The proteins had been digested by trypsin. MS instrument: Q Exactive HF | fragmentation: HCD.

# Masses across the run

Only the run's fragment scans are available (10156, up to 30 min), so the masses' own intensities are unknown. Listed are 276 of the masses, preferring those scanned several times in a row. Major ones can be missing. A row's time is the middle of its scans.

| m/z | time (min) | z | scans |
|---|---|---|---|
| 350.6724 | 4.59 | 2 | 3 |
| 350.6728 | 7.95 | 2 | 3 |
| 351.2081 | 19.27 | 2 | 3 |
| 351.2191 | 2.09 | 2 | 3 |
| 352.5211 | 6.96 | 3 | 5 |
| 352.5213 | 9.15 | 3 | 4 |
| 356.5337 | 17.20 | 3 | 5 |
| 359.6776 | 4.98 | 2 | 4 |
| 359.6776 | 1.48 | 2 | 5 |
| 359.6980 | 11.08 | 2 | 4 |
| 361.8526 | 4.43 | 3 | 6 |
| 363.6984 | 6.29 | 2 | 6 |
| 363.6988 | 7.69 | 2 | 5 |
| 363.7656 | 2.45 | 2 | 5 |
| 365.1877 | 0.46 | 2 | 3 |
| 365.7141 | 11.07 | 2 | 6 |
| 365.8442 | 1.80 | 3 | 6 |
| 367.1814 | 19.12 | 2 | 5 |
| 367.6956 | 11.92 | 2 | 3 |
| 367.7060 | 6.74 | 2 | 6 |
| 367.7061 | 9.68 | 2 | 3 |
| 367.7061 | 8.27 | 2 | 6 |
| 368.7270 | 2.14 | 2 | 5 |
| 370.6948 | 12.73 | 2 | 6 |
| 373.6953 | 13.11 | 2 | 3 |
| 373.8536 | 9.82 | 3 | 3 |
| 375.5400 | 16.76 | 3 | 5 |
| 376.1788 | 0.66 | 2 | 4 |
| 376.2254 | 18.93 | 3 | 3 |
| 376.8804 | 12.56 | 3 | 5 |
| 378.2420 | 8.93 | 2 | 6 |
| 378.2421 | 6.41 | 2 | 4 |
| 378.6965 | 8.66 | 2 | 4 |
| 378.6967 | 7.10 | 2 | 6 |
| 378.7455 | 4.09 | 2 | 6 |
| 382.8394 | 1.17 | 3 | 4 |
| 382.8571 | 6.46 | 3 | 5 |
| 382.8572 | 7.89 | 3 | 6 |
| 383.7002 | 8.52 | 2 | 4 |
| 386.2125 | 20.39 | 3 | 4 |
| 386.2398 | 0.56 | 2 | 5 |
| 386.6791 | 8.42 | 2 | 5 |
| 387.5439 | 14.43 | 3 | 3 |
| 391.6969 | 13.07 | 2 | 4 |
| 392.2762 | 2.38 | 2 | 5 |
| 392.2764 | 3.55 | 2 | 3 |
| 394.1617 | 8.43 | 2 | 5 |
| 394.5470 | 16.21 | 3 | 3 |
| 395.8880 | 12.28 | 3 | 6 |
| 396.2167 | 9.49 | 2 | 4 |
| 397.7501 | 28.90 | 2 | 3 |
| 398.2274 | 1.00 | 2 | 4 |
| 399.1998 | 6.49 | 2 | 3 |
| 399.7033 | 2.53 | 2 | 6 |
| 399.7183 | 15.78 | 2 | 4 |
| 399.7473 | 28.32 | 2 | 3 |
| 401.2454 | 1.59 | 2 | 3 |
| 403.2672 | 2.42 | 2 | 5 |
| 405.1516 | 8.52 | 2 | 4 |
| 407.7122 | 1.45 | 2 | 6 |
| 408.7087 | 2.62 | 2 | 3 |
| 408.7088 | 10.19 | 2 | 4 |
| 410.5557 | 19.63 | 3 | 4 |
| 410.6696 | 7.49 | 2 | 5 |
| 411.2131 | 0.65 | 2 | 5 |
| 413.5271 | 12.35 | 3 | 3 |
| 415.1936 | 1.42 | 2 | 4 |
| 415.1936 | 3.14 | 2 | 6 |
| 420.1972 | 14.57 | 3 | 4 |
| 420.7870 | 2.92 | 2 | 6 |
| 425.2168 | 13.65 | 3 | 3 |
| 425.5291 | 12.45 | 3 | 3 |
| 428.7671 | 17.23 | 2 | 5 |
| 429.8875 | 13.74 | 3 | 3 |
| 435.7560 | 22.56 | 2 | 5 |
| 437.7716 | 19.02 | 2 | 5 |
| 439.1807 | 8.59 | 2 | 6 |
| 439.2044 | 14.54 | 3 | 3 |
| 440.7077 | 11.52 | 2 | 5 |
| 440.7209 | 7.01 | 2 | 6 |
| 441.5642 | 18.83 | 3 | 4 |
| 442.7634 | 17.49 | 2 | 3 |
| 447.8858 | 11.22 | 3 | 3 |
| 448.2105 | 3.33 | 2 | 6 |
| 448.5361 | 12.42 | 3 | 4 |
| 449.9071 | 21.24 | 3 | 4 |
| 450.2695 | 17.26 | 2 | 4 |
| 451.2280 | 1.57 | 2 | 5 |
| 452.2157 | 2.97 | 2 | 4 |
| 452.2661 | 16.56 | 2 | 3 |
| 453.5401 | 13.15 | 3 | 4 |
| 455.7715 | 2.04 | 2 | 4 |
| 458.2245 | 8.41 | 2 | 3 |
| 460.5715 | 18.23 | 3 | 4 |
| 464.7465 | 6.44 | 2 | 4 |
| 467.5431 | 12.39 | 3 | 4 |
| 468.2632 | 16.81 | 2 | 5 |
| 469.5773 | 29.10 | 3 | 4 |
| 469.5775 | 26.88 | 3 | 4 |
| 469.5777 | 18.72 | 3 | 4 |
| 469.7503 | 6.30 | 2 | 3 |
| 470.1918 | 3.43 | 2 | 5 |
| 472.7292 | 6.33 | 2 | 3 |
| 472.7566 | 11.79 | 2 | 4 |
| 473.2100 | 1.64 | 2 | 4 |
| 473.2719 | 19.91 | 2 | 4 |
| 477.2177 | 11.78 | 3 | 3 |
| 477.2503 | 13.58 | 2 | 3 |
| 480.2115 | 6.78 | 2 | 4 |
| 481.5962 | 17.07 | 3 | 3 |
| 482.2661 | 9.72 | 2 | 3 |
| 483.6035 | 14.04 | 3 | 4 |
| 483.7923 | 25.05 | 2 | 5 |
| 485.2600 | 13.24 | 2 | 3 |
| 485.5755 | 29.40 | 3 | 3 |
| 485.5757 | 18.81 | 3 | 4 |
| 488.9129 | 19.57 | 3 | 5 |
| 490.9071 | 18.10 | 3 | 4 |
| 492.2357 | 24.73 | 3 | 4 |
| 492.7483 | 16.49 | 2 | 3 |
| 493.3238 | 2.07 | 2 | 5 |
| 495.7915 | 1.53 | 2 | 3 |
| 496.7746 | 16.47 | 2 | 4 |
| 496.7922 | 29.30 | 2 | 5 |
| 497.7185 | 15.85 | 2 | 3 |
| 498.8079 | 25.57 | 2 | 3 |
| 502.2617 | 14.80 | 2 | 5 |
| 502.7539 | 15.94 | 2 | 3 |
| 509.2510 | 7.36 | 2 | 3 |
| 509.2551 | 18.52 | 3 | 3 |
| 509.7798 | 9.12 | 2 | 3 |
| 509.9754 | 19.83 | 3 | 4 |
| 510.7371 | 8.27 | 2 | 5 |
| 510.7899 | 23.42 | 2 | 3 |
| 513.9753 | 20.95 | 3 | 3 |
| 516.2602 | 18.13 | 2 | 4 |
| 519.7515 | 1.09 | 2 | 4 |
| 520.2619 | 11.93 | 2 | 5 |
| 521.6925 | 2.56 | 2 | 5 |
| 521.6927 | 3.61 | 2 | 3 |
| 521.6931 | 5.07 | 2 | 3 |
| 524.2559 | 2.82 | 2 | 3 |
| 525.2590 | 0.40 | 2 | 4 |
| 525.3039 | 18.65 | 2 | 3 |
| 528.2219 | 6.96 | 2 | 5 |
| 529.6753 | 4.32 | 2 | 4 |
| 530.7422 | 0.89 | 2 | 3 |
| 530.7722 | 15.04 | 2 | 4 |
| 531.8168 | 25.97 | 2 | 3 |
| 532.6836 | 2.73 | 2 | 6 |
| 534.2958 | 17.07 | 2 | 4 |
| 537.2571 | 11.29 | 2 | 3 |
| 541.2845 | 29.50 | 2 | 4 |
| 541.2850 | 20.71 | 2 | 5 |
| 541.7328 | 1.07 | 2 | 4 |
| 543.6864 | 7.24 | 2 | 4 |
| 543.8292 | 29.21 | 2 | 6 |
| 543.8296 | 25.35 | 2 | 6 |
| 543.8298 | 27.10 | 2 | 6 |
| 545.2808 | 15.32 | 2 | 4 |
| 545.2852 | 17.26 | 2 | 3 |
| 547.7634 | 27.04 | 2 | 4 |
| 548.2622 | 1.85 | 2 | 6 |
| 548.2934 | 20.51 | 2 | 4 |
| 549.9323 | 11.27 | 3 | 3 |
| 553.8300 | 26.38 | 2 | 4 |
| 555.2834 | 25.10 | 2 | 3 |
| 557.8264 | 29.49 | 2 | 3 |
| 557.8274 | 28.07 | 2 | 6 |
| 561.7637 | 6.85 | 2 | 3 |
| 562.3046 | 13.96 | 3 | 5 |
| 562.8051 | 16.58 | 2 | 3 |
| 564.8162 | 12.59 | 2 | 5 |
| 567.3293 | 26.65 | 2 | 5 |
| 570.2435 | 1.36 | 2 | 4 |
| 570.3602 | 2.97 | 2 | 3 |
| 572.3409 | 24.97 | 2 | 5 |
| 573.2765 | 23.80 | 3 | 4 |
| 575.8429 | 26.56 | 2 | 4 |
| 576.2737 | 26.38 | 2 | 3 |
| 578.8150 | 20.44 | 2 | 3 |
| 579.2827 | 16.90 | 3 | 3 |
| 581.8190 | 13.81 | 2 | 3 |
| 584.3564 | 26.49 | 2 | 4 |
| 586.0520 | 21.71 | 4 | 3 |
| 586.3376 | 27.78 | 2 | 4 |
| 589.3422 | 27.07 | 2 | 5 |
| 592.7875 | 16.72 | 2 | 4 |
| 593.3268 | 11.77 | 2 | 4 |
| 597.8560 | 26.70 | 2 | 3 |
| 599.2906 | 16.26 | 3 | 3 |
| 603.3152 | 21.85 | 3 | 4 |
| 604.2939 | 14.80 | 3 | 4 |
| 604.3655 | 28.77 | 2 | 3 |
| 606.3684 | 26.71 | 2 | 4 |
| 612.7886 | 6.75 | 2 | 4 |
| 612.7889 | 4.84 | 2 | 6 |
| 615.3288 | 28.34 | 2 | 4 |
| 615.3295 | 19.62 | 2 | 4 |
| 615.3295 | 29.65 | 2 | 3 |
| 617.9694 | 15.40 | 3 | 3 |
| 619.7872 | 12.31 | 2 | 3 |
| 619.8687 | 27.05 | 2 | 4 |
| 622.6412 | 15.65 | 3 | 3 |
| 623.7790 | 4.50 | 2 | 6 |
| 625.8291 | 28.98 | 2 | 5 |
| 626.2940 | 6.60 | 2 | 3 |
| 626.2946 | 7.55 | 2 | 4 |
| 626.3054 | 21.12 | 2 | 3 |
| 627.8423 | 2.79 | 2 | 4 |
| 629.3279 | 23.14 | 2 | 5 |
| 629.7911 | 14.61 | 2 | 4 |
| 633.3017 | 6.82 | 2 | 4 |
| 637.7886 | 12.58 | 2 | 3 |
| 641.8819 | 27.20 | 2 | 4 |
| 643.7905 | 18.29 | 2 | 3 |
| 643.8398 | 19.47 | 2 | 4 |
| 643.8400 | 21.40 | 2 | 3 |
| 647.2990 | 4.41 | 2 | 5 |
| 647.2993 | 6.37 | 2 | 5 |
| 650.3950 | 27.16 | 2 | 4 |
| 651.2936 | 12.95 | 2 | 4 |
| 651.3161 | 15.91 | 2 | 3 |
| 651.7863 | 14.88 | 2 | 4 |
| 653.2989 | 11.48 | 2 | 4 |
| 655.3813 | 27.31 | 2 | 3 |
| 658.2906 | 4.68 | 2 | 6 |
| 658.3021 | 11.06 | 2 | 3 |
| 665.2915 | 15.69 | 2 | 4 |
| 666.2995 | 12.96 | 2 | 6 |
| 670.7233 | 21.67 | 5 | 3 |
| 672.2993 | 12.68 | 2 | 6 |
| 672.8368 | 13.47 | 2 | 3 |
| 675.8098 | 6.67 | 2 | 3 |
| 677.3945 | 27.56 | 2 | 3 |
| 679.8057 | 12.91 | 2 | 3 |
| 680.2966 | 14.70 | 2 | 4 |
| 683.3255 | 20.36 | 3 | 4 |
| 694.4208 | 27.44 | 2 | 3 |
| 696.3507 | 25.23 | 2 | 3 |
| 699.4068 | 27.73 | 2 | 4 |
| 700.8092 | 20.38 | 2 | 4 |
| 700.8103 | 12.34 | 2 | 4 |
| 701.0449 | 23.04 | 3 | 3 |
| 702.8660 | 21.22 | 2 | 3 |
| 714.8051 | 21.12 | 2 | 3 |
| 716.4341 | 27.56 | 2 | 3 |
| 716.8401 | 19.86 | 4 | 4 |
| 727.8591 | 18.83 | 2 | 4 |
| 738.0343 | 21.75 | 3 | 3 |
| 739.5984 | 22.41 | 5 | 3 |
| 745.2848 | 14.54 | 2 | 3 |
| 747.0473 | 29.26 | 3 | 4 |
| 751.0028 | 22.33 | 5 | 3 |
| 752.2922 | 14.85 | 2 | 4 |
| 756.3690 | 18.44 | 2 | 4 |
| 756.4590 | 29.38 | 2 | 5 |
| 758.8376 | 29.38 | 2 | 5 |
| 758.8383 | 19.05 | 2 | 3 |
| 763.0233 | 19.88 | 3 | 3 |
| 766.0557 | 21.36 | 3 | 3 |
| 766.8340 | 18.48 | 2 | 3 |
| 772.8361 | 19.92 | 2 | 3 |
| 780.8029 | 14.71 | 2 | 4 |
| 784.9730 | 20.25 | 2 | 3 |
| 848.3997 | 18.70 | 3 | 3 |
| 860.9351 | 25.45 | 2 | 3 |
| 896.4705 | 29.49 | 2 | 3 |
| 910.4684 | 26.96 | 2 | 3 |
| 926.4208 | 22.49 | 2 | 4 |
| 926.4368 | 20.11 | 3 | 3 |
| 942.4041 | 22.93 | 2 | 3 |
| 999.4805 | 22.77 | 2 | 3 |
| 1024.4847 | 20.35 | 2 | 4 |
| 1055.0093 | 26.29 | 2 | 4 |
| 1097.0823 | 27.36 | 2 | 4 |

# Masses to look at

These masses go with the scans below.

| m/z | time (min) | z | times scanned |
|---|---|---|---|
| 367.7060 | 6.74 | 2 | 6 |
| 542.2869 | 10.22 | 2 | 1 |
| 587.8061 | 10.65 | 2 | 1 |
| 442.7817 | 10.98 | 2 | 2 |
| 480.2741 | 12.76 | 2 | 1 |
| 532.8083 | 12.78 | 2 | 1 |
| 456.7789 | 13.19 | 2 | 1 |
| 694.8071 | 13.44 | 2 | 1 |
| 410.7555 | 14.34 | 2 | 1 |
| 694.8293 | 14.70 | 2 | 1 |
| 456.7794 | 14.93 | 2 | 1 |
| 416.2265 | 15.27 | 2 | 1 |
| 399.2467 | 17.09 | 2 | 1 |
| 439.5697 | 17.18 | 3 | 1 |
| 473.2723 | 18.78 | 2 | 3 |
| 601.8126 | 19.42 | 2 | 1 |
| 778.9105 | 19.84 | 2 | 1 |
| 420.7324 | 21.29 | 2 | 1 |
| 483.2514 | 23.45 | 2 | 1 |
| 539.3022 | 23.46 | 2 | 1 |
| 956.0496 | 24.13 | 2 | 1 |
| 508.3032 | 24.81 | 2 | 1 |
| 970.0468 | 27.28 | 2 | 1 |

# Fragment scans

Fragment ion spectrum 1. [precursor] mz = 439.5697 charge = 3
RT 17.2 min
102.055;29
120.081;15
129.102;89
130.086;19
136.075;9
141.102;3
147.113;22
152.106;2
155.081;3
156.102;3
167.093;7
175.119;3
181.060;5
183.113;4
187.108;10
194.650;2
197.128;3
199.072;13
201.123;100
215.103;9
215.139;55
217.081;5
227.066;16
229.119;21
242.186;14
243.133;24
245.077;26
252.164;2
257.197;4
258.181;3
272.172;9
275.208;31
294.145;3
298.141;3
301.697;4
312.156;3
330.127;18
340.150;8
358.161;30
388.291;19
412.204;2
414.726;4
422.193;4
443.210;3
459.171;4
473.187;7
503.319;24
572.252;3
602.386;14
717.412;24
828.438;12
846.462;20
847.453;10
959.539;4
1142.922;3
Peak identities:
- 147.113: y1 +K
- 275.208: y2 +K
- 388.291: y3 +L
- 194.650: y3 2+
- 503.319: y4 +D
- 252.164: y4 2+
- 602.386: y5 +V
- 301.697: y5 2+
- 717.412: y6 +D
- 846.462: y7 +E
- 959.539: y8 +L
- 243.133: b2 +LE
- 358.161: b3 +D
- 129.102: y1-H2O
- 130.086: y1-NH3
- 257.197: y2-H2O
- 258.181: y2-NH3
- 828.438: y7-H2O
- 414.726: y7-H2O 2+
- 340.150: b3-H2O
- 215.139: a2
- 187.108: internal DV-CO
- 201.123: internal DL-CO
- 215.103: internal DV
- 217.081: internal ED-CO
- 227.066: internal ED-H2O
- 229.119: internal DL
- 242.186: internal LK
- 245.077: internal ED
- 330.127: internal DVD
- 443.210: internal DVDL
- 459.171: internal EDVD
- 473.187: internal DLED
- 102.055: immonium E
Possible sequences:
1) LEDLEDVDLKK [99%]

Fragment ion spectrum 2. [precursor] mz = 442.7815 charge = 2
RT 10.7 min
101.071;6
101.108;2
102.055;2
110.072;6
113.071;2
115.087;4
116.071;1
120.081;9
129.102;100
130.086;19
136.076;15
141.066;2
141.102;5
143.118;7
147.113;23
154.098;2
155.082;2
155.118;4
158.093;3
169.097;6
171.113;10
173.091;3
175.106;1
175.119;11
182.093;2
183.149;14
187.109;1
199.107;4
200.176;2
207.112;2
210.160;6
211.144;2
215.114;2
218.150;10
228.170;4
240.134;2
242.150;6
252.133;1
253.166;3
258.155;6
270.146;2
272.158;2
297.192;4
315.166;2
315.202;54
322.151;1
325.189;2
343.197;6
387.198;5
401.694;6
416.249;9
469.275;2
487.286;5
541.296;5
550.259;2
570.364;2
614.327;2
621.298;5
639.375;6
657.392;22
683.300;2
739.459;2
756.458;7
Peak identities:
- 147.113: y1 +K
- 218.150: y2 +A
- 315.202: y3 +P
- 416.249: y4 +T
- 487.286: y5 +A
- 657.392: y7 +AV
- 756.458: y8 +V
- 228.170: b2 +KV
- 570.364: b6
- 129.102: y1-H2O
- 130.086: y1-NH3
- 297.192: y3-H2O
- 469.275: y5-H2O
- 639.375: y7-H2O
- 210.160: b2-H2O
- 211.144: b2-NH3
- 101.108: a1
- 200.176: a2
- 242.150: internal AVA
- 252.133: internal ATP-H2O
- 270.146: internal ATP
- 272.158: internal VAT
- 343.197: internal AVAT
Possible sequences:
1) KVAVATPAK [99%]

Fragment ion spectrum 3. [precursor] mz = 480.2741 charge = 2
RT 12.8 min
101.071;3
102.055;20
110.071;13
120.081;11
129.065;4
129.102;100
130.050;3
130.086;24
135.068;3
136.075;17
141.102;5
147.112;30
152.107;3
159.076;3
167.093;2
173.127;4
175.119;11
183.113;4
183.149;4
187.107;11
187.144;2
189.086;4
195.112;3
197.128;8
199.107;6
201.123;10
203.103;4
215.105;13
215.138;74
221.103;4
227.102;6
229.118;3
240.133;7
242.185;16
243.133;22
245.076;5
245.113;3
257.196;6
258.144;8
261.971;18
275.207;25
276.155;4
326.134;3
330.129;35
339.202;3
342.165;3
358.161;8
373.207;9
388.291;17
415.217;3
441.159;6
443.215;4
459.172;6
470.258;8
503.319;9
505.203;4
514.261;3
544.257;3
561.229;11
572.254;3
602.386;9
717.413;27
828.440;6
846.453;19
Compared with scan 1, this peptide measures about 357.15 Da lighter. Shared peaks include scan 1's b3, y1, y2, y3, y4, y5, y6 and y7.
Peak identities:
- 147.112: y1 +K
- 275.207: y2 +K
- 388.291: y3 +L
- 503.319: y4 +D
- 602.386: y5 +V
- 717.413: y6 +D
- 846.453: y7 +E
- 243.133: b2 +LE
- 358.161: b3 +D
- 572.254: b5 +VD
- 129.102: y1-H2O
- 130.086: y1-NH3
- 257.196: y2-H2O
- 828.440: y7-H2O
- 415.217: y7-NH3 2+
- 215.138: a2
- 544.257: a5
- 330.129: internal DVD
- 443.215: internal DVDL
- 459.172: internal EDVD
- 102.055: immonium E
Possible sequences:
1) LEDVDLKK [99%]

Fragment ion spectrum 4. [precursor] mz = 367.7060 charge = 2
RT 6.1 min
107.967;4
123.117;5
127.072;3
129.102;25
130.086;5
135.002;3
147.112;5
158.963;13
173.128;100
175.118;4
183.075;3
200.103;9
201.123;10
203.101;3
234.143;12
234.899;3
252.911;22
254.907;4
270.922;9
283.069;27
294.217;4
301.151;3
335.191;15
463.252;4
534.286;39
Peak identities:
- 147.112: y1 +K
- 234.143: y2 +S
- 335.191: y3 +T
- 463.252: y4 +Q
- 534.286: y5 +A
- 201.123: b2 +SL
- 129.102: y1-H2O
- 130.086: y1-NH3
- 173.128: a2
- 200.103: internal AQ
- 301.151: internal AQT
Possible sequences:
1) SLAQTSK [99%]

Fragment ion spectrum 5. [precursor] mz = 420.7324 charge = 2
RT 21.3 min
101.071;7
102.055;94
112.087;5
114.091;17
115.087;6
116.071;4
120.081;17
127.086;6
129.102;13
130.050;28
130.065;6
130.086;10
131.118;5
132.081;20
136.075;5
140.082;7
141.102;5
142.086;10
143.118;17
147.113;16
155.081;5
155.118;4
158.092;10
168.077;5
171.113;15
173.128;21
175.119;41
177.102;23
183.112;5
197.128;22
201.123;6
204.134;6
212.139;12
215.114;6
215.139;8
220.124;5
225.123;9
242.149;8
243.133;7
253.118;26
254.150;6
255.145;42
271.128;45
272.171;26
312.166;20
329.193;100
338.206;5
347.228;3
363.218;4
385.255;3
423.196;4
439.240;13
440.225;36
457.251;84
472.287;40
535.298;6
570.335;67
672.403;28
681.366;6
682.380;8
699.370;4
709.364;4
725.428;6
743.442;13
Peak identities:
- 175.119: y1 +R
- 272.171: y2 +P
- 329.193: y3 +G
- 457.251: y4 +Q
- 570.335: y5 +L
- 142.086: b1 +(fo)-L
- 271.128: b2 +E
- 158.092: y1-NH3
- 255.145: y2-NH3
- 312.166: y3-NH3
- 439.240: y4-H2O
- 440.225: y4-NH3
- 681.366: y6-H2O
- 253.118: b2-H2O
- 114.091: a1
- 243.133: a2
- 127.086: internal GP-CO
- 155.081: internal GP
- 242.149: internal LQ
- 101.071: immonium Q
- 102.055: immonium E
- 112.087: immonium R-NH3
Possible sequences:
1) (fo)-LELQGPR [90%]

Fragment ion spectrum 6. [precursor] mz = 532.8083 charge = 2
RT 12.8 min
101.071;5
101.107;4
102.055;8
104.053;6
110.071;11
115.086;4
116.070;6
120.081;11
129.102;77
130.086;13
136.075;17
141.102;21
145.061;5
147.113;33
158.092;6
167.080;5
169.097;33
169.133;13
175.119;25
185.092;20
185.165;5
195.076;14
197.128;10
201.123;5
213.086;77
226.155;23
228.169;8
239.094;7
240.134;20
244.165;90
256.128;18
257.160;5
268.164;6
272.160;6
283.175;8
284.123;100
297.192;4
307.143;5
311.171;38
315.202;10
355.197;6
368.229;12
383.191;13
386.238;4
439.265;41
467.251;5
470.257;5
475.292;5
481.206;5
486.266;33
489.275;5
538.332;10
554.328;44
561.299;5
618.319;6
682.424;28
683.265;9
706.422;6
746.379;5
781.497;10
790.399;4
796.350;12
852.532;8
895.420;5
Peak identities:
- 147.113: y1 +K
- 244.165: y2 +P
- 315.202: y3 +A
- 386.238: y4 +A
- 554.328: y6 +PA
- 682.424: y7 +K
- 781.497: y8 +V
- 852.532: y9 +A
- 475.292: y10 2+ +P
- 213.086: b2 +(fo)-SP
- 284.123: b3 +A
- 383.191: b4 +V
- 129.102: y1-H2O
- 130.086: y1-NH3
- 226.155: y2-H2O
- 297.192: y3-H2O
- 368.229: y4-H2O
- 195.076: b2-H2O
- 185.092: a2
- 256.128: a3
- 355.197: a4
- 141.102: internal PA-CO
- 169.097: internal PA
- 228.169: internal VK
- 240.134: internal PAA
- 268.164: internal PAV
- 311.171: internal PAAA
- 101.107: immonium K
Possible sequences:
1) (fo)-SPAVKPAAAPK [90%]

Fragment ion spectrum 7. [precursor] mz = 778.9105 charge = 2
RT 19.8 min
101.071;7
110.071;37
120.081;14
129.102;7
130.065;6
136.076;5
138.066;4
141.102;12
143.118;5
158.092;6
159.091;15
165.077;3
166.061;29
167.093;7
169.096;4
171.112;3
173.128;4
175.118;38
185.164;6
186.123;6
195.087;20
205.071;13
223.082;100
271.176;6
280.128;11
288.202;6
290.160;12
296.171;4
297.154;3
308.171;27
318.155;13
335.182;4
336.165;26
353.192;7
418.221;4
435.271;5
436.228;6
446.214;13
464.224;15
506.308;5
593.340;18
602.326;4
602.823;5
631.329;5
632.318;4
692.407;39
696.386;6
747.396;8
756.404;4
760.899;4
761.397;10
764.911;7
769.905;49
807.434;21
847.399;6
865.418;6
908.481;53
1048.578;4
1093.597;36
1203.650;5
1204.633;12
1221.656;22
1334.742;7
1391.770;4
Peak identities:
- 175.118: y1 +R
- 288.202: y2 +L
- 435.271: y3 +F
- 506.308: y4 +A
- 593.340: y5 +S
- 692.407: y6 +V
- 807.434: y7 +D
- 865.418: b8
- 158.092: y1-NH3
- 271.176: y2-NH3
- 847.399: b8-H2O
- 769.905: prec-H2O 2+
- 308.171: internal HGL
- 436.228: internal HGLQ
- 101.071: immonium Q
- 110.071: immonium H
- 120.081: immonium F
Possible sequences:
1) N(deam)HGLQKADVSAFLR [85%]

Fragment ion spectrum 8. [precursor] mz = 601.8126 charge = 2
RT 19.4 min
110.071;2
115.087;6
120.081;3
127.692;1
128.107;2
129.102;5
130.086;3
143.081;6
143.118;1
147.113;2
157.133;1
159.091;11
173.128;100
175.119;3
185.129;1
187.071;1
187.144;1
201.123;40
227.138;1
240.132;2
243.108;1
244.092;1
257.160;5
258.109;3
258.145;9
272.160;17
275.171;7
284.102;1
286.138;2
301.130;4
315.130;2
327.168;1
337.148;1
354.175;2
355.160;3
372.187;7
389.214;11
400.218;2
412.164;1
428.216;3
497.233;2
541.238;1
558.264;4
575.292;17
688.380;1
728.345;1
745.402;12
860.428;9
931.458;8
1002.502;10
Peak identities:
- 147.113: y1 +K
- 275.171: y2 +Q
- 389.214: y3 +N
- 575.292: y4 +W
- 688.380: y5 +I
- 745.402: y6 +G
- 860.428: y7 +D
- 931.458: y8 +A
- 1002.502: y9 +A
- 201.123: b2 +SL
- 272.160: b3 +A
- 129.102: y1-H2O
- 130.086: y1-NH3
- 257.160: y2-H2O
- 258.145: y2-NH3
- 372.187: y3-NH3
- 558.264: y4-NH3
- 497.233: b6-H2O
- 173.128: a2
- 115.087: internal AA-CO
- 143.081: internal AA
- 157.133: internal LA-CO
- 185.129: internal LA
- 187.071: internal AD
- 243.108: internal NQ
- 244.092: internal ADG
- 258.109: internal AAD
- 286.138: internal DGI
- 301.130: internal WN
- 315.130: internal AADG
- 159.091: immonium W
Possible sequences:
1) SLAADGIWNQK [95%]

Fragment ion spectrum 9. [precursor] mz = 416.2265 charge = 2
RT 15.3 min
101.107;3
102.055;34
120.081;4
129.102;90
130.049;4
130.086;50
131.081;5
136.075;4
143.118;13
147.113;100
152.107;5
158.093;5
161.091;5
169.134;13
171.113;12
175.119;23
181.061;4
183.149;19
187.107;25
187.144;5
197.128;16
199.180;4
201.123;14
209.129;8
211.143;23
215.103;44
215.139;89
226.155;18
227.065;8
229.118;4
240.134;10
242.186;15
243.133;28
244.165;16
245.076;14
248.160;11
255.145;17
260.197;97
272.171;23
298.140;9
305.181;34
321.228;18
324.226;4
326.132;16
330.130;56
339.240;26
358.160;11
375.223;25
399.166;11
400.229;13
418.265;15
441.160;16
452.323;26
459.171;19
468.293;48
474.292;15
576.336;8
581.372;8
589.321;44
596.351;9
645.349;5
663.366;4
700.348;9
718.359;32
Against scan 3, the neutral mass is about 128.10 Da lighter. Shared peaks include that scan's b2, b3 and y1. Shifted by that mass: that scan's y3 to 260.197 (y2 here), y4 to 375.223 (y3 here), y5 to 474.292 (y4 here), y6 to 589.321 (y5 here), y7 to 718.359 (y6 here).
Peak identities:
- 147.113: y1 +K
- 260.197: y2 +L
- 375.223: y3 +D
- 474.292: y4 +V
- 589.321: y5 +D
- 718.359: y6 +E
- 243.133: b2 +LE
- 358.160: b3 +D
- 129.102: y1-H2O
- 130.086: y1-NH3
- 242.186: y2-H2O
- 700.348: y6-H2O
- 215.139: a2
- 330.130: internal DVD
- 459.171: internal EDVD
- 101.107: immonium K
- 102.055: immonium E
Possible sequences:
1) LEDVDLK [99%]

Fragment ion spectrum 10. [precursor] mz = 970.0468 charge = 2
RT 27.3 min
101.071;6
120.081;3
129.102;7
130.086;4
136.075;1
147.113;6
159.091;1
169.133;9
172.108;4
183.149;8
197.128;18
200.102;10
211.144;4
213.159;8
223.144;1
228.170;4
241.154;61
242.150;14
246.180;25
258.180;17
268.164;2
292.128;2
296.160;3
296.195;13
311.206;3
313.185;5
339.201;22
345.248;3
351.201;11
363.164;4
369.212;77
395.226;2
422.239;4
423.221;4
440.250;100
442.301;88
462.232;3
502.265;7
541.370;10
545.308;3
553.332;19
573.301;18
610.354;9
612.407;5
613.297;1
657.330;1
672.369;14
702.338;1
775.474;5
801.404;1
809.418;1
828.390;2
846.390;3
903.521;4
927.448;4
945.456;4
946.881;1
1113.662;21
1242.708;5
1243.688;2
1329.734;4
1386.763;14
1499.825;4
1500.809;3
Peak identities:
- 147.113: y1 +K
- 246.180: y2 +V
- 345.248: y3 +V
- 442.301: y4 +P
- 541.370: y5 +V
- 612.407: y6 +A
- 775.474: y7 +Y
- 903.521: y8 +Q
- 1113.662: y10 +PI
- 1242.708: y11 +E
- 1329.734: y12 +S
- 1386.763: y13 +G
- 241.154: b2 +(fo)-VL
- 369.212: b3 +Q
- 440.250: b4 +A
- 553.332: b5 +L
- 610.354: b6 +G
- 129.102: y1-H2O
- 130.086: y1-NH3
- 228.170: y2-H2O
- 223.144: b2-H2O
- 351.201: b3-H2O
- 422.239: b4-H2O
- 423.221: b4-NH3
- 213.159: a2
- 169.133: internal VP-CO
- 172.108: internal QA-CO
- 183.149: internal PI-CO
- 197.128: internal VP
- 200.102: internal QA
- 211.144: internal PI
- 242.150: internal LQ
- 268.164: internal AVP
- 292.128: internal QY
- 296.195: internal VPV
- 313.185: internal LQA
- 339.201: internal PIQ
- 363.164: internal QYA
- 462.232: internal QYAV
- 502.265: internal PIQY
- 573.301: internal PIQYA
- 672.369: internal PIQYAV
- 101.071: immonium Q
- 136.075: immonium Y
Possible sequences:
1) (fo)-VLQALGSEPIQYAVPVVK [85%]

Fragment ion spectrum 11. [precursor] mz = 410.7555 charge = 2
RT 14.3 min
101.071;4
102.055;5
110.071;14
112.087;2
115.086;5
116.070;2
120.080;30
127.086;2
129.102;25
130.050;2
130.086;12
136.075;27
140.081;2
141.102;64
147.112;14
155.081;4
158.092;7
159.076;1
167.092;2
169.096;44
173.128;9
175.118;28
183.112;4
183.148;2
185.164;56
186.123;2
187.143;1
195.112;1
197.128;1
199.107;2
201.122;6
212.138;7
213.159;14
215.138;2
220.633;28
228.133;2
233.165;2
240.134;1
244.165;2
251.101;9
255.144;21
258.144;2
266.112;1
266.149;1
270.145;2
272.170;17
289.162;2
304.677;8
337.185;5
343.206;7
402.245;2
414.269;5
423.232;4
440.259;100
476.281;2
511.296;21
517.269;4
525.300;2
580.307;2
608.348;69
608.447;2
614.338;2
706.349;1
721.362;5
Peak identities:
- 175.118: y1 +R
- 272.170: y2 +P
- 343.206: y3 +A
- 440.259: y4 +P
- 220.633: y4 2+
- 511.296: y5 +A
- 608.348: y6 +P
- 304.677: y6 2+
- 213.159: b2 +VL
- 158.092: y1-NH3
- 255.144: y2-NH3
- 423.232: y4-NH3
- 185.164: a2
- 402.245: prec-NH3 2+
- 141.102: internal PA-CO
- 169.096: internal PA
- 240.134: internal APA
- 266.149: internal PAP
- 337.185: internal PAPA
- 112.087: immonium R-NH3
Possible sequences:
1) VLPAPAPR [99%]

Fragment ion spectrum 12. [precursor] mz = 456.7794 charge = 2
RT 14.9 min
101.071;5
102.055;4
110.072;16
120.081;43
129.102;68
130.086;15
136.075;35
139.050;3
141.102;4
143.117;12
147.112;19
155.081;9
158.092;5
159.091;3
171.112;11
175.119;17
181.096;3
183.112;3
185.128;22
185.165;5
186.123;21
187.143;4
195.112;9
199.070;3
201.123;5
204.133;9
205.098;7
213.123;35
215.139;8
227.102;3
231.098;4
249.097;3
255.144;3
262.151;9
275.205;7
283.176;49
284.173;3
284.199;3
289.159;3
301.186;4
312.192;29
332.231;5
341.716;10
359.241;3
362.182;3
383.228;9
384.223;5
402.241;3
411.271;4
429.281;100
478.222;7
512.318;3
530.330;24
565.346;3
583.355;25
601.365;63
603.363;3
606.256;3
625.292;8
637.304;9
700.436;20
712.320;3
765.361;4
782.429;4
Peak identities:
- 147.112: y1 +K
- 275.205: y2 +K
- 332.231: y3 +G
- 429.281: y4 +P
- 530.330: y5 +T
- 601.365: y6 +A
- 301.186: y6 2+
- 700.436: y7 +V
- 213.123: b2 +(fo)-AL
- 312.192: b3 +V
- 383.228: b4 +A
- 129.102: y1-H2O
- 130.086: y1-NH3
- 411.271: y4-H2O
- 512.318: y5-H2O
- 583.355: y6-H2O
- 341.716: y7-H2O 2+
- 195.112: b2-H2O
- 185.128: a2
- 284.199: a3
- 143.117: internal VA-CO
- 155.081: internal PG
- 171.112: internal VA
- 186.123: internal GK
- 283.176: internal PGK
- 384.223: internal TPGK
Possible sequences:
1) (fo)-ALVATPGKK [90%]

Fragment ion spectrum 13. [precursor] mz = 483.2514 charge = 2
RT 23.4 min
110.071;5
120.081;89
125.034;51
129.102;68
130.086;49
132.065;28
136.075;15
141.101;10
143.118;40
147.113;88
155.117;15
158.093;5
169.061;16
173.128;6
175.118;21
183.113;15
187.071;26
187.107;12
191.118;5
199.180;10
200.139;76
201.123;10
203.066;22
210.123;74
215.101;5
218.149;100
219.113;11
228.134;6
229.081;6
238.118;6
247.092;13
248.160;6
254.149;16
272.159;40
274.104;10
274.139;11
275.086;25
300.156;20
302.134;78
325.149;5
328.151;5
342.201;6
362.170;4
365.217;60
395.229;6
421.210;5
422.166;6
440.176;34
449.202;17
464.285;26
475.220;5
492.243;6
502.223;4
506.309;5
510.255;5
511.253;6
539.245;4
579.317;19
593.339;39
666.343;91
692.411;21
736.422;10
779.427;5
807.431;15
Peak identities:
- 147.113: y1 +K
- 218.149: y2 +A
- 365.217: y3 +F
- 464.285: y4 +V
- 579.317: y5 +D
- 666.343: y6 +S
- 779.427: y7 +I
- 187.071: b2 +(fo)-TG
- 300.156: b3 +I
- 129.102: y1-H2O
- 130.086: y1-NH3
- 200.139: y2-H2O
- 201.123: y2-NH3
- 169.061: b2-H2O
- 272.159: a3
- 187.107: internal DV-CO
- 191.118: internal FA-CO
- 203.066: internal SD
- 215.101: internal DV
- 219.113: internal FA
- 302.134: internal SDV
- 362.170: internal DVF
- 449.202: internal SDVF
- 120.081: immonium F
Possible sequences:
1) (fo)-TGISDVFAK [85%]

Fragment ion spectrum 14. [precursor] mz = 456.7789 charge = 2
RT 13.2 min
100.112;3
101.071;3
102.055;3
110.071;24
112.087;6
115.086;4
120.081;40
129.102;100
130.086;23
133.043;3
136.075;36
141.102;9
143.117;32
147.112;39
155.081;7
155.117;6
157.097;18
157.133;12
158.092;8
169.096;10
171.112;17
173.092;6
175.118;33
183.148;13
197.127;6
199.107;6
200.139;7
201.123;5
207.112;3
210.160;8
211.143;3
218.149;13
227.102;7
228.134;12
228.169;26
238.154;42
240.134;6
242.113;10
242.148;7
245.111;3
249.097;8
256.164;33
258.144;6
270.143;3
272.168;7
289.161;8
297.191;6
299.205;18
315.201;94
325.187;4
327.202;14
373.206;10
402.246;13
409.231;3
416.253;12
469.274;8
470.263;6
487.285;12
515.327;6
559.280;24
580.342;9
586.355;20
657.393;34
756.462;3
Compared with scan 2, the neutral mass is about 27.99 Da heavier. Recurring here: scan 2's y1, y2, y3, y4, y5, y7 and y8. Shifted by that mass: scan 2's b2 to 256.164.
Peak identities:
- 147.112: y1 +K
- 218.149: y2 +A
- 315.201: y3 +P
- 416.253: y4 +T
- 487.285: y5 +A
- 586.355: y6 +V
- 657.393: y7 +A
- 756.462: y8 +V
- 157.097: b1 +(fo)-K
- 256.164: b2 +V
- 327.202: b3 +A
- 130.086: y1-NH3
- 200.139: y2-H2O
- 201.123: y2-NH3
- 297.191: y3-H2O
- 469.274: y5-H2O
- 470.263: y5-NH3
- 238.154: b2-H2O
- 580.342: b6-H2O
- 129.102: a1
- 228.169: a2
- 299.205: a3
- 141.102: internal PA-CO
- 143.117: internal VA-CO
- 155.081: internal AT-H2O
- 169.096: internal PA
- 171.112: internal VA
- 173.092: internal AT
- 199.107: internal TP
- 242.148: internal AVA
- 270.143: internal ATP
Possible sequences:
1) (fo)-KVAVATPAK [90%]

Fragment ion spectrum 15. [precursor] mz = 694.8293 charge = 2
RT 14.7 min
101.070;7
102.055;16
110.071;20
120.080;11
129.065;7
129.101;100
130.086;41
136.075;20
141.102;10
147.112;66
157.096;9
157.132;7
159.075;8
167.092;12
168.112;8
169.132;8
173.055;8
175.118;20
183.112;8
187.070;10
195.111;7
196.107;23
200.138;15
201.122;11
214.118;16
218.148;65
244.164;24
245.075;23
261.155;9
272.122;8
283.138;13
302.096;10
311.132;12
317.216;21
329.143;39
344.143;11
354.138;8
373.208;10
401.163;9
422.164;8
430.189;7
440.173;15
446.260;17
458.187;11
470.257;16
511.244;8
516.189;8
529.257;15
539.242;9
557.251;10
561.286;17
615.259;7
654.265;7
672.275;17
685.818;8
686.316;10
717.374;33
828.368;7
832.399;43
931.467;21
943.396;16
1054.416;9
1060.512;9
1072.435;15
Peak identities:
- 147.112: y1 +K
- 218.148: y2 +A
- 317.216: y3 +V
- 446.260: y4 +E
- 561.286: y5 +D
- 717.374: y7 +GV
- 832.399: y8 +D
- 931.467: y9 +V
- 1060.512: y10 +E
- 157.096: b1 +(fo)-K
- 214.118: b2 +G
- 329.143: b3 +D
- 458.187: b4 +E
- 557.251: b5 +V
- 672.275: b6 +D
- 828.368: b8 +GV
- 943.396: b9 +D
- 1072.435: b10 +E
- 130.086: y1-NH3
- 200.138: y2-H2O
- 201.122: y2-NH3
- 196.107: b2-H2O
- 311.132: b3-H2O
- 440.173: b4-H2O
- 539.242: b5-H2O
- 654.265: b6-H2O
- 1054.416: b10-H2O
- 129.101: a1
- 430.189: a4
- 529.257: a5
- 685.818: prec-H2O 2+
- 686.316: prec-NH3 2+
- 173.055: internal GD
- 245.075: internal DE
- 272.122: internal VDG
- 302.096: internal GDE
- 344.143: internal DEV
- 401.163: internal GDEV
- 102.055: immonium E
Possible sequences:
1) (fo)-KGDEVDGVDEVAK [90%]

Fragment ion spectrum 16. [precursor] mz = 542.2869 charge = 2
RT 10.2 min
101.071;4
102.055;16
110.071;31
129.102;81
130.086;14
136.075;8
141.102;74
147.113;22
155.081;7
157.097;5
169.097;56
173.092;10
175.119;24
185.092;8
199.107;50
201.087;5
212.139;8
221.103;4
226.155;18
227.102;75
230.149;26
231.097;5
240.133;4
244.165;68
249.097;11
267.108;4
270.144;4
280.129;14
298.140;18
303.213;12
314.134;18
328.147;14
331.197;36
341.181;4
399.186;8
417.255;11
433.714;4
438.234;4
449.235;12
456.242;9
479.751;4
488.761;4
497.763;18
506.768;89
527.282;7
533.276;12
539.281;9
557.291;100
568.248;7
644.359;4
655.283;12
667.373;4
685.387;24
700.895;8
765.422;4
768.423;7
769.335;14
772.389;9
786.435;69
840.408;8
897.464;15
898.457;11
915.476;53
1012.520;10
Peak identities:
- 147.113: y1 +K
- 244.165: y2 +P
- 557.291: y5 +SPE
- 230.149: b2 +KT
- 456.242: b4 +PE
- 527.282: b5 +A
- 840.408: b8 +SPE
- 129.102: y1-H2O
- 130.086: y1-NH3
- 226.155: y2-H2O
- 539.281: y5-H2O
- 270.144: y5-H2O 2+
- 212.139: b2-H2O
- 438.234: b4-H2O
- 533.276: prec-H2O 2+
- 280.129: internal PEA-H2O
- 298.140: internal PEA
- 314.134: internal SPE
- 328.147: internal TPE
- 399.186: internal TPEA
- 102.055: immonium E
Possible sequences:
1) KTPEASPEPK [98%]

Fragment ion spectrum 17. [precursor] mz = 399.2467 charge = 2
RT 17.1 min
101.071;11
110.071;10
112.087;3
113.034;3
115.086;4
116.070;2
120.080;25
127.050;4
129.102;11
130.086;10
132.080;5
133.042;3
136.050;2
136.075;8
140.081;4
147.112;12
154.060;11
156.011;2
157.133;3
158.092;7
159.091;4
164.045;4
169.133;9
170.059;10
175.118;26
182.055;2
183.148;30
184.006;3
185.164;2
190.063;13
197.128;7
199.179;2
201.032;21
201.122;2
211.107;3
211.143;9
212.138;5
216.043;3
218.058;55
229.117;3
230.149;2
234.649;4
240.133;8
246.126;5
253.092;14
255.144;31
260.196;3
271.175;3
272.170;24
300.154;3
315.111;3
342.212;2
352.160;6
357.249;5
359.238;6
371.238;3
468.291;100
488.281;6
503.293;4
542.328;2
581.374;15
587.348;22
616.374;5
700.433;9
Peak identities:
- 175.118: y1 +R
- 359.238: y3 +AL
- 488.281: y4 +E
- 587.348: y5 +V
- 700.433: y6 +I
- 211.143: b2 +PI
- 158.092: y1-NH3
- 271.175: y2-NH3
- 342.212: y3-NH3
- 183.148: a2
- 112.087: immonium R-NH3
Possible sequences:
1) PIVEALR [99%]

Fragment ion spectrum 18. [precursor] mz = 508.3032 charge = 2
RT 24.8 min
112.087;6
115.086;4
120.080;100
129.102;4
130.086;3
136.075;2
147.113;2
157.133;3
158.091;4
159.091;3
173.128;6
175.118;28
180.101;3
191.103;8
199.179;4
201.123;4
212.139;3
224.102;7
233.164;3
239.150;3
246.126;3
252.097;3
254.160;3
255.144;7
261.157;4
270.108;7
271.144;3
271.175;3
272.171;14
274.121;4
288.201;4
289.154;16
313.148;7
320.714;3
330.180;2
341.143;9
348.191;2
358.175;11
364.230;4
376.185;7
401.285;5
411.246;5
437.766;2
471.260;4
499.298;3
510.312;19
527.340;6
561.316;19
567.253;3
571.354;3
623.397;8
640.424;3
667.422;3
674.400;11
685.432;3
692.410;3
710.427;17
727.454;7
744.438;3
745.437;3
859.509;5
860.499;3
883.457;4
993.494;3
Peak identities:
- 175.118: y1 +R
- 272.171: y2 +P
- 527.340: y4 +VR
- 640.424: y5 +I
- 320.714: y5 2+
- 727.454: y6 +S
- 364.230: y6 2+
- 437.766: y7 2+ +F
- 289.154: b2 +(fo)-LF
- 376.185: b3 +S
- 744.438: b6 +IVR
- 158.091: y1-NH3
- 254.160: y2-H2O
- 255.144: y2-NH3
- 411.246: y3-NH3
- 510.312: y4-NH3
- 623.397: y5-NH3
- 710.427: y6-NH3
- 271.144: b2-H2O
- 358.175: b3-H2O
- 471.260: b4-H2O
- 261.157: a2
- 348.191: a3
- 499.298: prec-H2O 2+
- 173.128: internal SI-CO
- 201.123: internal SI
- 112.087: immonium R-NH3
- 120.080: immonium F
Possible sequences:
1) (fo)-LFSIVRPR [90%]

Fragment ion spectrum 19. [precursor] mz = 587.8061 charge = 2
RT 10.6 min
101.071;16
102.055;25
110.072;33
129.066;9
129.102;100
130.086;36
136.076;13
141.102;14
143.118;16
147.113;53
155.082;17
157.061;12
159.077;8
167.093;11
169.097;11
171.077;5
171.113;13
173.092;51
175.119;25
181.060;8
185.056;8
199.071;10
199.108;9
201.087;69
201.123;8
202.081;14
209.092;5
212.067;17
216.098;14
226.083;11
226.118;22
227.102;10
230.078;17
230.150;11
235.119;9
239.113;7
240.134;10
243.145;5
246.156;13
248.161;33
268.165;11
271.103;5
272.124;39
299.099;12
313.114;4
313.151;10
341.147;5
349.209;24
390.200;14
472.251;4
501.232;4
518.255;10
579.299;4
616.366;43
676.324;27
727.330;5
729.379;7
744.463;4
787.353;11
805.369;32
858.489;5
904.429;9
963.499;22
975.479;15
Peak identities:
- 147.113: y1 +K
- 248.161: y2 +T
- 349.209: y3 +T
- 616.366: y6 +PAV
- 744.463: y7 +K
- 230.078: b2 +(fo)-NS
- 727.330: b7
- 129.102: y1-H2O
- 130.086: y1-NH3
- 230.150: y2-H2O
- 212.067: b2-H2O
- 299.099: b3-H2O
- 202.081: a2
- 579.299: prec-NH3 2+
- 268.165: internal PAV
Possible sequences:
1) (fo)-NSSNKPAVTTK [85%]

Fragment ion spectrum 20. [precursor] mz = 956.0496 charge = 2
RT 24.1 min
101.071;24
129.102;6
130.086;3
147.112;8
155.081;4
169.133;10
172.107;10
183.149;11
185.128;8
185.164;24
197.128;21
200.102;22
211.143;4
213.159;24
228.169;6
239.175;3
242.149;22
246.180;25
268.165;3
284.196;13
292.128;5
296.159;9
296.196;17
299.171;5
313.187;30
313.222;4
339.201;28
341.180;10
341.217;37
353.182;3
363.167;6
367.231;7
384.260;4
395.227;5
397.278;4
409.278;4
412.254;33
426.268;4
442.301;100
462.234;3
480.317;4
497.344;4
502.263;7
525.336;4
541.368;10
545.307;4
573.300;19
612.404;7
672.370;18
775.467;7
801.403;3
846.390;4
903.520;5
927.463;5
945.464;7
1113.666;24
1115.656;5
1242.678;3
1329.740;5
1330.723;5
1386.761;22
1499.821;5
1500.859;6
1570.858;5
Relative to scan 10, the neutral mass is about 27.99 Da lighter. Recurring here: that scan's y4, y5, y6, y7, y8, y10, y12 and y13. Moved by the same mass: that scan's b2 to 213.159, b3 to 341.217, b4 to 412.254, b5 to 525.336.
Peak identities:
- 147.112: y1 +K
- 246.180: y2 +V
- 442.301: y4 +PV
- 541.368: y5 +V
- 612.404: y6 +A
- 775.467: y7 +Y
- 903.520: y8 +Q
- 1113.666: y10 +PI
- 1329.740: y12 +SE
- 1386.761: y13 +G
- 213.159: b2 +VL
- 341.217: b3 +Q
- 412.254: b4 +A
- 525.336: b5 +L
- 129.102: y1-H2O
- 130.086: y1-NH3
- 228.169: y2-H2O
- 395.227: b4-NH3
- 185.164: a2
- 313.222: a3
- 384.260: a4
- 497.344: a5
- 169.133: internal VP-CO
- 172.107: internal QA-CO
- 183.149: internal PI-CO
- 185.128: internal AL
- 197.128: internal VP
- 200.102: internal QA
- 211.143: internal PI
- 242.149: internal LQ
- 268.165: internal AVP
- 292.128: internal QY
- 296.196: internal VPV
- 313.187: internal LQA
- 339.201: internal PIQ
- 363.167: internal QYA
- 367.231: internal AVPV
- 426.268: internal LQAL
- 462.234: internal QYAV
- 502.263: internal PIQY
- 573.300: internal PIQYA
- 672.370: internal PIQYAV
- 101.071: immonium Q
Possible sequences:
1) VLQALGSEPIQYAVPVVK [99%]

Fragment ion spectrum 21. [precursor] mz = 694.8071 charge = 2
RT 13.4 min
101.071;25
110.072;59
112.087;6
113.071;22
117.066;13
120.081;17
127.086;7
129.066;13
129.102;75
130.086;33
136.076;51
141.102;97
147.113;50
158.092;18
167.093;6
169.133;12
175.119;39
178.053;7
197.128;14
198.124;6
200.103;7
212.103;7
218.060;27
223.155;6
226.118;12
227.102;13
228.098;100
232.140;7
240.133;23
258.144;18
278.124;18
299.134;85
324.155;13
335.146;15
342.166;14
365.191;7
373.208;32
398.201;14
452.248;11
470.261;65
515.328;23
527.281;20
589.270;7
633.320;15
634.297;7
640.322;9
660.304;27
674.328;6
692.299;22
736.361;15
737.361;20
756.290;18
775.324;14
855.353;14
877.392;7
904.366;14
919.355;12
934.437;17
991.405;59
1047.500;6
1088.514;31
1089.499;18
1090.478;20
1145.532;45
Peak identities:
- 175.119: y1 +R
- 232.140: y2 +G
- 589.270: y6
- 660.304: y7 +A
- 775.324: y8 +D
- 904.366: y9 +E
- 991.405: y10 +S
- 1090.478: y11 +V
- 228.098: b2 +(fo)-AQ
- 299.134: b3 +A
- 398.201: b4 +V
- 158.092: y1-NH3
- 200.103: a2
- 240.133: internal AVS-H2O
- 258.144: internal AVS
- 101.071: immonium Q
- 112.087: immonium R-NH3
Possible sequences:
1) (fo)-AQAVSEDAGGNEGR [90%]

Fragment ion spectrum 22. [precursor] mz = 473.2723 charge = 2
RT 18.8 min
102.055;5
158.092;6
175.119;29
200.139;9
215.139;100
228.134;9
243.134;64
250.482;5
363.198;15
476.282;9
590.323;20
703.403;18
Peak identities:
- 175.119: y1 +R
- 363.198: y3 +ST
- 476.282: y4 +L
- 590.323: y5 +N
- 703.403: y6 +I
- 243.134: b2 +IE
- 158.092: y1-NH3
- 215.139: a2
- 200.139: internal IN-CO
- 228.134: internal IN
- 102.055: immonium E
Possible sequences:
1) IEINLSTR [99%]

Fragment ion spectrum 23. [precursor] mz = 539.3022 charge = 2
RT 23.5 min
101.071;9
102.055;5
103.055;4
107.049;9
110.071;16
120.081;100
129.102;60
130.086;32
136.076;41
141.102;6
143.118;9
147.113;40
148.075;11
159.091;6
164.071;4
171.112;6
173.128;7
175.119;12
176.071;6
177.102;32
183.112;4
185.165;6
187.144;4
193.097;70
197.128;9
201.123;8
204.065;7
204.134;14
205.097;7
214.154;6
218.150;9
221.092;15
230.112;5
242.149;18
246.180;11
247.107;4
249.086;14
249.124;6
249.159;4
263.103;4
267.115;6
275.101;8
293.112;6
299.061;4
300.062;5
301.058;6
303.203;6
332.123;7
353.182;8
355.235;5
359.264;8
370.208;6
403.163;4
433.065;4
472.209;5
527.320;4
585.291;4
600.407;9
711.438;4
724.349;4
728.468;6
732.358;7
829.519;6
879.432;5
Peak identities:
- 147.113: y1 +K
- 204.134: y2 +G
- 600.407: y6
- 728.468: y8 +AG
- 263.103: b2 +DF
- 129.102: y1-H2O
- 130.086: y1-NH3
- 711.438: y8-NH3
- 332.123: b3-H2O
- 403.163: b4-H2O
- 242.149: internal AGL
- 355.235: internal AGLI
- 120.081: immonium F
Possible sequences:
1) DFSAGLIIGGK [98%]

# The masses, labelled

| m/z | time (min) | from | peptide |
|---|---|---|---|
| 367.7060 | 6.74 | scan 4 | SLAQTSK |
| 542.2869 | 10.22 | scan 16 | KTPEASPEPK |
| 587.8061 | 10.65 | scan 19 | (fo)-NSSNKPAVTTK |
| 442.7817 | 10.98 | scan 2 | KVAVATPAK |
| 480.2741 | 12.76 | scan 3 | LEDVDLKK |
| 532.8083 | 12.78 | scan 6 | (fo)-SPAVKPAAAPK |
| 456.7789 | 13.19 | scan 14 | (fo)-KVAVATPAK |
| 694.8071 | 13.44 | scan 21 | (fo)-AQAVSEDAGGNEGR |
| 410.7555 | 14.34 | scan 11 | VLPAPAPR |
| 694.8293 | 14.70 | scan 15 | (fo)-KGDEVDGVDEVAK |
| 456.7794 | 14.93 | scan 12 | (fo)-ALVATPGKK |
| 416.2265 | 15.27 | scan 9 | LEDVDLK |
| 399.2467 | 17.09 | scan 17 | PIVEALR |
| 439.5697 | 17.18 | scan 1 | LEDLEDVDLKK |
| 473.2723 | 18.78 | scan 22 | IEINLSTR |
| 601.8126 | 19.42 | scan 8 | SLAADGIWNQK |
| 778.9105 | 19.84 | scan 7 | N(deam)HGLQKADVSAFLR |
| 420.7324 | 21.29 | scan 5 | (fo)-LELQGPR |
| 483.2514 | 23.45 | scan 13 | (fo)-TGISDVFAK |
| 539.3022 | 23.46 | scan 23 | DFSAGLIIGGK |
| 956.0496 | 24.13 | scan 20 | VLQALGSEPIQYAVPVVK |
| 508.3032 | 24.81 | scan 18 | (fo)-LFSIVRPR |
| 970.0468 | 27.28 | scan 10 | (fo)-VLQALGSEPIQYAVPVVK |